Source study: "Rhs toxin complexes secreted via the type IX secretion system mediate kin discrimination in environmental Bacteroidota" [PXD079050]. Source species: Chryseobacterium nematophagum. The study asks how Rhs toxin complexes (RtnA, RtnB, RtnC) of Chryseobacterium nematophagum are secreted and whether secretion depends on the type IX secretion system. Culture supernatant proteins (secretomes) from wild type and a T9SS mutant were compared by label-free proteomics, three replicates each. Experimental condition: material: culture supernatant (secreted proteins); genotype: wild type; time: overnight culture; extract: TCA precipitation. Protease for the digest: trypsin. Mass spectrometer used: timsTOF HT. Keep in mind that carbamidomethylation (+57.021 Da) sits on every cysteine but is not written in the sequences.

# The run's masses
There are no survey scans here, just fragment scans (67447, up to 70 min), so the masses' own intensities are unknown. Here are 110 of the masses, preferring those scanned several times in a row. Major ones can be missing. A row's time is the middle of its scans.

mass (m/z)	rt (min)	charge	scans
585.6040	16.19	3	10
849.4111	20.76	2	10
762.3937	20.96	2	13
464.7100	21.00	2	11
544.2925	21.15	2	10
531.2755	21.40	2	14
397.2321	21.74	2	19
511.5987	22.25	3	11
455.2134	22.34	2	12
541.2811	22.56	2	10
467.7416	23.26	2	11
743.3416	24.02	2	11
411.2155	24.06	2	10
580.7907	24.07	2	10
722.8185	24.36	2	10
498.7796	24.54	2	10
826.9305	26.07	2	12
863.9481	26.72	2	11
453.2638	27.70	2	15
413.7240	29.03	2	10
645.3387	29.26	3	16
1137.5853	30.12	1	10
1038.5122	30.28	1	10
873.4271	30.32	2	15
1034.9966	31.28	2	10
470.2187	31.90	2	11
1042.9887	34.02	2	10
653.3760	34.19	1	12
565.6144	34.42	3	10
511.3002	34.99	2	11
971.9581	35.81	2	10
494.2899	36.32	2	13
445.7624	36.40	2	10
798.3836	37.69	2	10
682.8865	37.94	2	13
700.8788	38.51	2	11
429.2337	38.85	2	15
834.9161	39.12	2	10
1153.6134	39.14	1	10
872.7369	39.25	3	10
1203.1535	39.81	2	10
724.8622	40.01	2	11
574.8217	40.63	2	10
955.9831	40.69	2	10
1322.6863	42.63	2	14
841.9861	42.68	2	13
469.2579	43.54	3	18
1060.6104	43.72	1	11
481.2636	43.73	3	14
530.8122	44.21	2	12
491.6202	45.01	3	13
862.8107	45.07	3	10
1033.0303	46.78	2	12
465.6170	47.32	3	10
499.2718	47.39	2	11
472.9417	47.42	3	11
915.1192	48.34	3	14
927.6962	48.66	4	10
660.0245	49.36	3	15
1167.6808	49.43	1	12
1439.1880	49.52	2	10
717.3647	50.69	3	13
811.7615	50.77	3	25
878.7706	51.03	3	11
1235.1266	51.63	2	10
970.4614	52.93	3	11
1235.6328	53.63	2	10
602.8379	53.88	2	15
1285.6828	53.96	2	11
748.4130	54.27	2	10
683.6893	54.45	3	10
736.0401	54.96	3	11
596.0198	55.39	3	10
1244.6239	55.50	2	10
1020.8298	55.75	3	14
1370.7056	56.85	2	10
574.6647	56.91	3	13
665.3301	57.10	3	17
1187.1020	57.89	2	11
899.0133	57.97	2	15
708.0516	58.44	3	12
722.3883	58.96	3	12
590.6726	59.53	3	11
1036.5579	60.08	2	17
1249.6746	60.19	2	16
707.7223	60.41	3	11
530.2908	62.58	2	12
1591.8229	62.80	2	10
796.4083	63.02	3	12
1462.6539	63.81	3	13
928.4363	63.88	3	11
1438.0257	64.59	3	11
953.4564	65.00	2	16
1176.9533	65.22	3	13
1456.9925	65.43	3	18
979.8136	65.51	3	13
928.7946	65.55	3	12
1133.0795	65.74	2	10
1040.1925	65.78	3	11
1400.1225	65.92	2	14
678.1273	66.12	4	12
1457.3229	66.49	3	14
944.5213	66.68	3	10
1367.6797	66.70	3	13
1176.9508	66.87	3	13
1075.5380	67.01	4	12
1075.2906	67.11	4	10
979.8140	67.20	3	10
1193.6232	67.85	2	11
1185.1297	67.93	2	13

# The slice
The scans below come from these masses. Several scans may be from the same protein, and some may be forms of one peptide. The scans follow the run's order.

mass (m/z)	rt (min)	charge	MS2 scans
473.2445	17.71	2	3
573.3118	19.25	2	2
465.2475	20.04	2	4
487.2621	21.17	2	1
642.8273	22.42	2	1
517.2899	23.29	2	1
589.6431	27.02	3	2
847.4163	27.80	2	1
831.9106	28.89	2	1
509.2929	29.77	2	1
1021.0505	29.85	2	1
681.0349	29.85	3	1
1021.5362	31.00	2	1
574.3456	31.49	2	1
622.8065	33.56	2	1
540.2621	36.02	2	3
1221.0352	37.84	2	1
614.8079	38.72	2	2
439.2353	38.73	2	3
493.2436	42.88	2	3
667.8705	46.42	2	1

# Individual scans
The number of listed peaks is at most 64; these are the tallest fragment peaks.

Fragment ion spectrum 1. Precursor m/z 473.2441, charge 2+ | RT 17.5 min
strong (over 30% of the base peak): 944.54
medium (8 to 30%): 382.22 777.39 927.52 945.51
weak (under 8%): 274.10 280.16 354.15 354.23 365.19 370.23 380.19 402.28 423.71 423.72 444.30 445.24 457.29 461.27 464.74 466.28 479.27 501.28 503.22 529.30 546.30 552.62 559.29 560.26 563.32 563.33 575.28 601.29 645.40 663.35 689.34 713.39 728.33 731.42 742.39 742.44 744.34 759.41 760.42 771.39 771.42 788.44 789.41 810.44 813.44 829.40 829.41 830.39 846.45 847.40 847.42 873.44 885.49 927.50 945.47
Marked peaks:
y6: 663.35
y7: 777.39
y5-17: 575.28
y7-64: 713.39
y8-64: 810.44
precursor-17^2+: 464.74
Sequence: APNAAM(+15.99)VQK
Confidence in the match: fairly confident

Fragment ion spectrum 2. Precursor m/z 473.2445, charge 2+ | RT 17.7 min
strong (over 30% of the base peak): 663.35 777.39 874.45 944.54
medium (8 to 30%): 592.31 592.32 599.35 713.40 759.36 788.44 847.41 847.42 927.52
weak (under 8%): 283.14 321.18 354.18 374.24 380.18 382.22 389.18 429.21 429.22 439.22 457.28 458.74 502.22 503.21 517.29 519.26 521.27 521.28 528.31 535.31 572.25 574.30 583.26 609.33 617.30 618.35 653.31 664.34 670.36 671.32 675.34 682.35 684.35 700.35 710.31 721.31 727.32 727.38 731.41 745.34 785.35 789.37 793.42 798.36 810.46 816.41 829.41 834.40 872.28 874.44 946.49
Marked peaks:
y3: 374.24
y4: 521.27
y5: 592.31
y6: 663.35
y7: 777.39
y8: 874.45
b3: 283.14
b4: 354.18
b6: 572.25
b7: 671.32
y4-64: 457.28
y5-64: 528.31
y7-64: 713.40
y8-17^2+: 429.21
b7-18: 653.31
int(AAM(+15.99)V): 389.18
Sequence: APNAAM(+15.99)VQK
Confidence in the match: confident

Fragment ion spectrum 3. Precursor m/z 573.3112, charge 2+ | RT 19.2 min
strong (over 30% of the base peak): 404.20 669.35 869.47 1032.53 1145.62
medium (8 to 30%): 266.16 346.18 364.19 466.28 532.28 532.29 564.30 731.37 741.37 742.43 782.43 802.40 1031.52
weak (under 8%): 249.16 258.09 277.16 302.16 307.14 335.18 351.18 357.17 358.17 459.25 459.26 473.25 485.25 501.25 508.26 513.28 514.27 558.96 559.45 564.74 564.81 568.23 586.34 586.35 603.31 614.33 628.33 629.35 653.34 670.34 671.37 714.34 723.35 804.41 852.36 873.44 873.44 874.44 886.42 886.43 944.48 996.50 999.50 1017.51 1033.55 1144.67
Marked peaks:
y5: 532.28
y6: 603.31
y6^2+: 302.16
y7: 731.37
y8: 802.40
y9: 873.44
y10: 944.48
y11: 1031.52
y5-18: 514.27
y7-17: 714.34
y9 M+1: 874.44
y11 M+1: 1032.53
Sequence: ISAAAQAQADAK picked at isotope +1
Confidence in the match: fairly confident

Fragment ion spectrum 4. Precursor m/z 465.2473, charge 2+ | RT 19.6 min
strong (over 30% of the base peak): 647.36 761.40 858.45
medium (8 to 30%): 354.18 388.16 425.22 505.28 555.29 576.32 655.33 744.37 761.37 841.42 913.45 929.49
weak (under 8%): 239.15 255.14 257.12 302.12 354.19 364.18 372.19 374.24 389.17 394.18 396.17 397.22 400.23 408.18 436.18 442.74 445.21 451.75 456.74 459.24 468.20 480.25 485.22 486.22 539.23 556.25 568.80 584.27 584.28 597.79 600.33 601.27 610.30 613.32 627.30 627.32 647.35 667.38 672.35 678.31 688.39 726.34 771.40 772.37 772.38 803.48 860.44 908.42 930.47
Relative to scan 2, this peptide measures about 15.99 Da lighter. Recurring here: that scan's b4 and y3. Shifted by that mass: scan 2's b6 to 556.25, b7 to 655.33, y4 to 505.28, y5 to 576.32, y6 to 647.36.
Marked peaks:
y3: 374.24
y4: 505.28
y5: 576.32
y6: 647.36
y7: 761.40
y8: 858.45
b4: 354.18
b5: 425.22
b6: 556.25
b7: 655.33
y7-17: 744.37
y8-17: 841.42
b6-17: 539.23
a3: 255.14
a5: 397.22
precursor-17^2+: 456.74
precursor: 929.49
int(NAAM): 388.16
Sequence: APNAAMVQK
Confidence in the match: confident

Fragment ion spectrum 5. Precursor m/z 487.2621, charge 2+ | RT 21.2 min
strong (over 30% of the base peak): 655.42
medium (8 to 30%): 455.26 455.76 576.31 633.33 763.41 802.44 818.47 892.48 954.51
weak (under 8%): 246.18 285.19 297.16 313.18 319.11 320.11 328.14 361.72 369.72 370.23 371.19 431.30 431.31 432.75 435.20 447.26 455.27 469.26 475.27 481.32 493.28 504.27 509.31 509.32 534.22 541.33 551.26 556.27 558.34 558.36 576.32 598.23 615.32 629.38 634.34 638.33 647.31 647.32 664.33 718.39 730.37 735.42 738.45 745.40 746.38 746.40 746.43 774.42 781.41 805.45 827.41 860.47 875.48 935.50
Marked peaks:
y2: 246.18
y5: 558.36
y6: 655.42
y7: 802.44
b3: 319.11
b8: 827.41
y5-17: 541.33
y7-64: 738.45
b6-17: 598.23
b8-64: 763.41
precursor-64^2+: 455.26
int(PQAIV): 509.31
Sequence: GNM(+15.99)PQAIVK
Confidence in the match: confident

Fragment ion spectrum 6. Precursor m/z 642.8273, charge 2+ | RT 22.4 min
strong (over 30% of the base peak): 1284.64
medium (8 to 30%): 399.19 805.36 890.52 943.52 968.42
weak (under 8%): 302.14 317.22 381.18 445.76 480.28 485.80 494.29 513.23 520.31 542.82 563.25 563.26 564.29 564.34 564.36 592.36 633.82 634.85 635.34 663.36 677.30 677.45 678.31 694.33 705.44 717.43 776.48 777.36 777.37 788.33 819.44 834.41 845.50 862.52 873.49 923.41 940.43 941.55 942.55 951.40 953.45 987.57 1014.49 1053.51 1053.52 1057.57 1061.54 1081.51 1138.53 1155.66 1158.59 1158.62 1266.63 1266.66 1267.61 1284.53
Marked peaks:
y3: 317.22
y4: 480.28
y8: 1014.49
b4: 563.26
b5: 677.30
b6: 805.36
b7: 968.42
b8: 1081.51
b9: 1138.53
b6-17: 788.33
b7-17: 951.40
a6: 777.36
a7: 940.43
a8: 1053.51
precursor-18^2+: 633.82
precursor: 1284.64
Sequence: NREYNQYLGK
Confidence in the match: confident

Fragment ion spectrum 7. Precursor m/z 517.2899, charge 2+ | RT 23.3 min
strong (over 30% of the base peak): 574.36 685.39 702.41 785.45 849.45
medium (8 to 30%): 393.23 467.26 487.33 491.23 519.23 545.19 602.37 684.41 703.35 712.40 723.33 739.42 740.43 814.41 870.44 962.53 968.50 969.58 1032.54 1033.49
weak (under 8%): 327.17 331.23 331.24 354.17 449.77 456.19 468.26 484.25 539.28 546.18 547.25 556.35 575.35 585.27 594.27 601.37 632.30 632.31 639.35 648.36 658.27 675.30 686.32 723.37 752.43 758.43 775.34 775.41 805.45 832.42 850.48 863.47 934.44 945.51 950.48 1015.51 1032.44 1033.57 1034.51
Marked peaks:
y3: 331.24
y5: 487.33
y6: 574.36
y7: 702.41
y8: 849.45
y9: 962.53
b5: 547.25
b7: 703.35
y6-18: 556.35
y7-18: 684.41
y7-17: 685.39
y8-64: 785.45
y8-17: 832.42
y9-17: 945.51
b7-17: 686.32
b8-64: 752.43
b9-17: 870.44
precursor: 1033.57
Sequence: ALM(+15.99)QSGVIAK
Confidence in the match: confident

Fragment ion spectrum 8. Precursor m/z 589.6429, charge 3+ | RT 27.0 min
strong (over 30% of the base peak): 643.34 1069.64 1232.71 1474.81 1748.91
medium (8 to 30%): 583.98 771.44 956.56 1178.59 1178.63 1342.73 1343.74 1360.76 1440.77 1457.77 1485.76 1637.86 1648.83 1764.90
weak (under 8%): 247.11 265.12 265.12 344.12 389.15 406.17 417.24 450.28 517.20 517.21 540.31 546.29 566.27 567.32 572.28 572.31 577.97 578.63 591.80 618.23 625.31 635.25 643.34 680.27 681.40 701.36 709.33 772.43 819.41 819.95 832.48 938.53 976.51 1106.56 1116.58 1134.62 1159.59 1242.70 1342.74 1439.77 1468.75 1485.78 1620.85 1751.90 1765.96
Marked peaks:
y3: 417.24
y4: 546.29
y5: 643.34
y6: 771.44
y7^2+: 450.28
y8: 956.56
y9: 1069.64
y10: 1232.71
y11: 1360.76
y12: 1474.81
y13: 1637.86
y8-18: 938.53
y11-18: 1342.74
y11-17: 1343.74
y12-17: 1457.77
y13-17: 1620.85
b3-18: 389.15
b4-18: 517.21
b5-18: 680.27
b9-18: 1106.56
a2: 265.12
precursor-17^3+: 583.98
int(YNQ): 406.17
Sequence: EYNQYLGKKPEIER
Confidence in the match: confident

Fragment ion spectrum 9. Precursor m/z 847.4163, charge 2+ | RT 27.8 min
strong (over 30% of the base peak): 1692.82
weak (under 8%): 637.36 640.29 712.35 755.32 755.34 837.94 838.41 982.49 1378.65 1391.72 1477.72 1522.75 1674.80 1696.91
Marked peaks:
y6: 640.29
y7: 755.32
y9: 982.49
y13: 1391.72
y14: 1522.75
b7: 712.35
precursor-18^2+: 838.41
Sequence: GNMPQAIVKN(+0.98)GDGTYK
Confidence in the match: fairly confident

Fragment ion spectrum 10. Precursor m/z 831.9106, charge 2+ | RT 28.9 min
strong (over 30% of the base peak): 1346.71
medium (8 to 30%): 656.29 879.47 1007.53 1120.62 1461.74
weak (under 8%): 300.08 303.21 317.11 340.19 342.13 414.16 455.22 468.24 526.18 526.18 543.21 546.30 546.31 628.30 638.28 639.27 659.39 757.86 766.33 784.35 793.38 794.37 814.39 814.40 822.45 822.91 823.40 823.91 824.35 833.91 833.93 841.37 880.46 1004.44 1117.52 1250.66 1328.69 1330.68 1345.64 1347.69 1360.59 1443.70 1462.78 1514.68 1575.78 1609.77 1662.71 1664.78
Marked peaks:
y2: 303.21
y4: 546.30
y5: 659.39
y6: 822.45
y7: 879.47
y8: 1007.53
y9: 1120.62
y11: 1346.71
y12: 1461.74
y13: 1575.78
b4: 414.16
b5: 543.21
b6: 656.29
b7: 784.35
b8: 841.37
b9: 1004.44
b10: 1117.52
b12: 1360.59
y11-18: 1328.69
b3-17: 300.08
b5-17: 526.18
b6-18: 638.28
b6-17: 639.27
b8-17: 824.35
a6: 628.30
precursor-18^2+: 822.91
precursor-17^2+: 823.40
int(PEI): 340.19
int(DPE): 342.13
int(PEIQ): 468.24
Sequence: SNDPEIQGYINEKR
Confidence in the match: confident

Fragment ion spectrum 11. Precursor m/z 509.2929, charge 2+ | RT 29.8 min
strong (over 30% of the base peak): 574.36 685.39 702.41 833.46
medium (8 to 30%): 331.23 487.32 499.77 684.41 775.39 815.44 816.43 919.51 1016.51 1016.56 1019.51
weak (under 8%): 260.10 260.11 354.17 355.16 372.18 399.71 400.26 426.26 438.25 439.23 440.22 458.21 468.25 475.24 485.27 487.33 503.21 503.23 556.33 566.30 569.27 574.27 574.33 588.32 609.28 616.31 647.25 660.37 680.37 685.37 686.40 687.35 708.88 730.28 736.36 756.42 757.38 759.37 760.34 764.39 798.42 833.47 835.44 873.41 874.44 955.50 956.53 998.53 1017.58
Against scan 7, this peptide measures about 15.99 Da lighter. The peaks in common include that scan's y3, y5, y6 and y7. Moved by the same mass: scan 7's b7 to 687.35, y8 to 833.46.
Marked peaks:
y3: 331.23
y5: 487.32
y6: 574.36
y7: 702.41
y8: 833.46
b7: 687.35
y7-18: 684.41
y7-17: 685.39
y8-17: 816.43
precursor: 1017.58
Sequence: ALMQSGVIAK
Confidence in the match: confident

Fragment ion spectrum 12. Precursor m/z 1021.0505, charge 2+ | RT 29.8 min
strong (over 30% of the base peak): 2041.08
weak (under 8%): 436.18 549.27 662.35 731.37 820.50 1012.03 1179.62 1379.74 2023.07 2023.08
Marked peaks:
y7: 820.50
y10: 1179.62
y12: 1379.74
b4: 436.18
b5: 549.27
b6: 662.35
b7-18: 731.37
precursor-18^2+: 1012.03
precursor: 2041.08
Sequence: TGNYIISIETEKQTTSKK
Confidence in the match: fairly confident

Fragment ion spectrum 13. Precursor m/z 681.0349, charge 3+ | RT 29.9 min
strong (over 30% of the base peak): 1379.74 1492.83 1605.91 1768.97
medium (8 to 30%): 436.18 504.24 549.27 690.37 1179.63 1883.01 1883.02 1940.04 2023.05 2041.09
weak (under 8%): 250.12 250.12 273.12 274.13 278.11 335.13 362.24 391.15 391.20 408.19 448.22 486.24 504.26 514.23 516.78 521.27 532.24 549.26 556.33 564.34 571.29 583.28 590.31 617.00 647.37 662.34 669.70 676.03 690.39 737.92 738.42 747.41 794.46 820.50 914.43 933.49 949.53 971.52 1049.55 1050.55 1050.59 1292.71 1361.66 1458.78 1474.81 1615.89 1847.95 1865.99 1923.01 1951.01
The same neutral mass as scan 12, at another charge and at about the same time. The peaks in common include scan 12's b4, b5, b6, y7, y10 and y12.
Marked peaks:
y3: 362.24
y5: 564.34
y7: 820.50
y8: 949.53
y9: 1050.59
y10: 1179.63
y10^2+: 590.31
y11: 1292.71
y12: 1379.74
y12^2+: 690.37
y13: 1492.83
y14: 1605.91
y15: 1768.97
y16: 1883.01
y17: 1940.04
b3: 273.12
b4: 436.18
b5: 549.27
b6: 662.34
y9-18^2+: 516.78
y13-18: 1474.81
y13-18^2+: 737.92
y14-18^2+: 794.46
y16-17: 1865.99
y16-17^2+: 933.49
y17-17: 1923.01
b5-17: 532.24
a4: 408.19
a5: 521.27
precursor: 2041.09
int(NY-28): 250.12
int(NY): 278.11
int(GNY): 335.13
int(GNYI): 448.22
y13-18^2+ M+1: 738.42
Sequence: TGNYIISIETEKQTTSKK
Confidence in the match: confident

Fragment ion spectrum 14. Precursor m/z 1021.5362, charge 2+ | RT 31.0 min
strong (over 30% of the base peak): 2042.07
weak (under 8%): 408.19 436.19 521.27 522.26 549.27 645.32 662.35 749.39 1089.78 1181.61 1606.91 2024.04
Marked peaks:
y14: 1606.91
b4: 436.19
b5: 549.27
b6: 662.35
b7: 749.39
b6-17: 645.32
a4: 408.19
a5: 521.27
precursor: 2042.07
Sequence: TGNYIISIETEKQ(+0.98)TTSKK
Confidence in the match: tentative

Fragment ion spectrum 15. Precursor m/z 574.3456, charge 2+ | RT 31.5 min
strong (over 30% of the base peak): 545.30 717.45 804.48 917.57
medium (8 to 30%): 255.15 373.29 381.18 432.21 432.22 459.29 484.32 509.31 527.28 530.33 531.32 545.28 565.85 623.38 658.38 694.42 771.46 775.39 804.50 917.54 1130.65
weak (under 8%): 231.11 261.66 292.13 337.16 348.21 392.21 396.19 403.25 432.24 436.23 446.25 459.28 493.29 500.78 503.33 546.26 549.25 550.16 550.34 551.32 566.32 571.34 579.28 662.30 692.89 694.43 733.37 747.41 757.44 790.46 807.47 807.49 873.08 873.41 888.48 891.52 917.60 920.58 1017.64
Marked peaks:
y6: 717.45
y7: 804.48
y8: 917.57
y8^2+: 459.29
b7: 775.39
b8: 888.48
y4-18: 484.32
b8-17^2+: 436.23
a7: 747.41
int(SSKE): 432.21
Sequence: MVISSKEILK
Confidence in the match: confident

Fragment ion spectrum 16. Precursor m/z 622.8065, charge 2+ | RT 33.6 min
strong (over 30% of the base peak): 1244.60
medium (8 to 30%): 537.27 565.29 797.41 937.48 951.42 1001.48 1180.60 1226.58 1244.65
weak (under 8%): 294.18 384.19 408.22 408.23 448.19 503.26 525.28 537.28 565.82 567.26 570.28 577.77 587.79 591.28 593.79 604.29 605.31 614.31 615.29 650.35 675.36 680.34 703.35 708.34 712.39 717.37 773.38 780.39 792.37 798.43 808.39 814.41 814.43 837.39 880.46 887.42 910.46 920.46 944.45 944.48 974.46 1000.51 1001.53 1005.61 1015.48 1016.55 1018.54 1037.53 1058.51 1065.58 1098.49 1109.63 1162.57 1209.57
Marked peaks:
y2: 294.18
y3: 408.23
y4: 537.27
y5: 650.35
y6: 797.41
y7: 944.45
y8: 1001.48
y9^2+: 565.29
b4: 448.19
b6: 708.34
b7: 837.39
b8: 951.42
b9: 1098.49
y6-17: 780.39
y7-64: 880.46
y8-64: 937.48
y9-64: 1065.58
b4-64: 384.19
b7-64: 773.38
b8-64: 887.42
a6: 680.34
precursor: 1244.60
Sequence: DKGM(+15.99)FLENFK
Confidence in the match: confident

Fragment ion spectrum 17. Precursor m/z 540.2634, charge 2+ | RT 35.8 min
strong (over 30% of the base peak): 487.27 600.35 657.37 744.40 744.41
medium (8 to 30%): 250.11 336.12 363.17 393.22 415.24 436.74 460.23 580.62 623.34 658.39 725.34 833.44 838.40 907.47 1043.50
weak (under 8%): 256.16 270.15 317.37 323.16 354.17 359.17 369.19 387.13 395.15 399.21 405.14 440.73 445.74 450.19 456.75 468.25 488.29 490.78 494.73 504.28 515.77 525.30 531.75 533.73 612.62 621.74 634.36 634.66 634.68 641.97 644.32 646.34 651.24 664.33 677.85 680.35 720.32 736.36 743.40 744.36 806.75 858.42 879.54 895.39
Marked peaks:
y4: 487.27
y5: 600.35
y6: 657.37
y7: 744.40
y8: 907.47
b3: 336.12
b4-18: 405.14
precursor-17^2+: 531.75
Sequence: GDYSGLPGWK
Confidence in the match: confident

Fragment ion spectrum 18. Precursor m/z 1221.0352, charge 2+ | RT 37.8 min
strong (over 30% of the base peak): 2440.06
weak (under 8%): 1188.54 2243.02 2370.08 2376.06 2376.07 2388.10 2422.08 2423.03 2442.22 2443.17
Marked peaks:
precursor: 2440.06
Sequence: DLYM(+15.99)NESNNQGGTAFNMDKFK picked at isotope +1
Confidence in the match: doubtful
Close rivals: DLYMNESNNQGGTAFNM(+15.99)DKFK picked at isotope +1 - doubtful

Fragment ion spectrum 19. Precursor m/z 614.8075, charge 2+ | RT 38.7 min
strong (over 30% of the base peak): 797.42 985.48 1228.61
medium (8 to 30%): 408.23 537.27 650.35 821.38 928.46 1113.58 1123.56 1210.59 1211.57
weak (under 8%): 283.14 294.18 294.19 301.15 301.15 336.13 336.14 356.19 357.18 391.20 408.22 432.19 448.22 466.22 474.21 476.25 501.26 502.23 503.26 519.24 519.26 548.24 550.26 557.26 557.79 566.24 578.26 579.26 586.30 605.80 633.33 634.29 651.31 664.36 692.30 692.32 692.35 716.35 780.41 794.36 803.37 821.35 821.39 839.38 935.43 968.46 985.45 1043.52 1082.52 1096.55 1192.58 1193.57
Against scan 16, the neutral mass is about 16.00 Da lighter. Recurring here: scan 16's y2, y3, y4, y5 and y6. Shifted by that mass: that scan's b4 to 432.19, b6 to 692.35, b7 to 821.38, b8 to 935.43, y7 to 928.46.
Marked peaks:
y2: 294.18
y3: 408.23
y4: 537.27
y5: 650.35
y6: 797.42
y7: 928.46
y8: 985.48
y9: 1113.58
b3: 301.15
b4: 432.19
b5: 579.26
b6: 692.35
b7: 821.38
b8: 935.43
y3-17: 391.20
y4-18: 519.26
y5-17: 633.33
y8-17: 968.46
y9-17: 1096.55
b3-18: 283.14
b7-18: 803.37
precursor-18^2+: 605.80
precursor: 1228.61
int(LEN): 357.18
Sequence: DKGMFLENFK
Confidence in the match: confident

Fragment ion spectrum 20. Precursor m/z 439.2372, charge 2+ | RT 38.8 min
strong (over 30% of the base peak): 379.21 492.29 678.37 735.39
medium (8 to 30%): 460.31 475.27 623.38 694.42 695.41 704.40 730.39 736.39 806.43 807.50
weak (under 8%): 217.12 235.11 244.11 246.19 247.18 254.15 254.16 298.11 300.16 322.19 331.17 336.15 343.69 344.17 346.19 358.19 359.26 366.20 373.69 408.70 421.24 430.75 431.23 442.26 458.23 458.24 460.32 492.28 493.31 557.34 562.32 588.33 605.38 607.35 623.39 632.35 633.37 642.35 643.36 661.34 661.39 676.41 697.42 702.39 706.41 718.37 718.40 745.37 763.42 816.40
Marked peaks:
y2: 322.19
y3: 379.21
y4: 492.29
y5: 678.37
y6: 735.39
y7: 806.43
y4-17: 475.27
y5-17: 661.34
y5-17^2+: 331.17
y6-17: 718.37
int(GW): 244.11
Sequence: AAGWIGFR
Confidence in the match: confident

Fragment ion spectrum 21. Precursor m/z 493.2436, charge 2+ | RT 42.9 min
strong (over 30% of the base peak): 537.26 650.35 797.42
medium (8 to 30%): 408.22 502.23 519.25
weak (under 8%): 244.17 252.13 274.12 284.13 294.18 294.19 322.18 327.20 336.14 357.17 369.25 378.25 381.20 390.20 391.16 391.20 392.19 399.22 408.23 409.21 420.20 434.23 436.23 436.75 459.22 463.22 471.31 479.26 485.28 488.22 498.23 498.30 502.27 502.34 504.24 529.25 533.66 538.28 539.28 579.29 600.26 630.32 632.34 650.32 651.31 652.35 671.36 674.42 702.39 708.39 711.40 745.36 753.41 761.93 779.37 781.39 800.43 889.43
Relative to scan 19, this peptide measures about 243.13 Da lighter. Recurring here: that scan's y2, y3, y4, y5 and y6.
Marked peaks:
y2: 294.18
y3: 408.22
y4: 537.26
y5: 650.35
y6: 797.42
b3: 336.14
y3-17: 391.20
y5-18: 632.34
int(ENF): 391.16
int(FLEN): 504.24
Sequence: GMFLENFK
Confidence in the match: confident

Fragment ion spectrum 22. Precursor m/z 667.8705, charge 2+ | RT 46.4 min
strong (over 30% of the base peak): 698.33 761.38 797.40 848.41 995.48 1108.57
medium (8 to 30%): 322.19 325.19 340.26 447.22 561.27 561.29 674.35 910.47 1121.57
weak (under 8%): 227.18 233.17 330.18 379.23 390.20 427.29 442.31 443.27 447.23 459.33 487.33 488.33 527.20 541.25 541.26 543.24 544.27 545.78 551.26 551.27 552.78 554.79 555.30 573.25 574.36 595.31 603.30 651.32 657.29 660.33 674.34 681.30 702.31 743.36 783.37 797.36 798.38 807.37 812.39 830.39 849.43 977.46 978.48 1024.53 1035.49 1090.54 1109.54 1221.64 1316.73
Marked peaks:
y3: 390.20
y4: 447.22
y5: 561.27
y6: 674.34
y7: 761.38
y8: 848.41
y9: 995.48
y10: 1108.57
y10^2+: 554.79
y11: 1221.64
b2: 227.18
b3: 340.26
b4: 487.33
b5: 574.36
y5-18: 543.24
y7-18: 743.36
y8-18: 830.39
y9-18: 977.46
y10-18: 1090.54
y10-18^2+: 545.78
Sequence: LILFSSLNGNEK
Confidence in the match: confident

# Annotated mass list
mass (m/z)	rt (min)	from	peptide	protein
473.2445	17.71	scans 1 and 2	APNAAM(+15.99)VQK	gldJ
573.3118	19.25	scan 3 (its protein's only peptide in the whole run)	ISAAAQAQADAK picked at isotope +1	rpsP (rests on one peptide)
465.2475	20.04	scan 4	APNAAMVQK	gldJ
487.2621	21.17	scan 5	GNM(+15.99)PQAIVK	gldJ
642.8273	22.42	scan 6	NREYNQYLGK	gldJ
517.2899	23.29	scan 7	ALM(+15.99)QSGVIAK	gldJ
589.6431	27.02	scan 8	EYNQYLGKKPEIER	gldJ
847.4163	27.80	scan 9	GNMPQAIVKN(+0.98)GDGTYK	gldJ
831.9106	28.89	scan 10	SNDPEIQGYINEKR	gldJ
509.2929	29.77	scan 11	ALMQSGVIAK	gldJ
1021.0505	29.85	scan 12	TGNYIISIETEKQTTSKK	T9SS C-terminal target domain-containing protein (A0A3M7L7R4)
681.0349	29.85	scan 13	TGNYIISIETEKQTTSKK	T9SS C-terminal target domain-containing protein (A0A3M7L7R4)
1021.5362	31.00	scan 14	TGNYIISIETEKQ(+0.98)TTSKK (only a guess)	T9SS C-terminal target domain-containing protein (A0A3M7L7R4), if the peptide is right
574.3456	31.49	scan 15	MVISSKEILK	T9SS C-terminal target domain-containing protein (A0A3M7L7R4)
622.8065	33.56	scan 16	DKGM(+15.99)FLENFK	gldJ
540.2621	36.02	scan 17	GDYSGLPGWK	gldJ
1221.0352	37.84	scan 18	DLYM(+15.99)NESNNQGGTAFNMDKFK picked at isotope +1 (only a guess)	gldJ, if the peptide is right
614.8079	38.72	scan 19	DKGMFLENFK	gldJ
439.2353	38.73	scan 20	AAGWIGFR	gldJ
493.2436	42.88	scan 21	GMFLENFK	gldJ
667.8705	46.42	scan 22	LILFSSLNGNEK	T9SS C-terminal target domain-containing protein (A0A3M7L7R4)

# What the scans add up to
- Scans 1, 2, 4, 5, 6, 7, 8, 9, 10, 11, 16, 17, 19, 20 and 21: 11 peptides of Gliding motility lipoprotein GldJ (gldJ, A0A3M7TE84). These scans cover residues 188-197, 219-232, 252-260, 279-294, 302-311, 315-324, 375-390 and 511-518 of its 533 residues. Scan 18 may belong here too.
- Scans 12, 13, 15 and 22: 3 peptides of T9SS C-terminal target domain-containing protein (D1632_13705, A0A3M7L7R4). These scans cover residues 203-212, 223-234 and 243-260 of its 264 residues. Scan 14 may belong here too.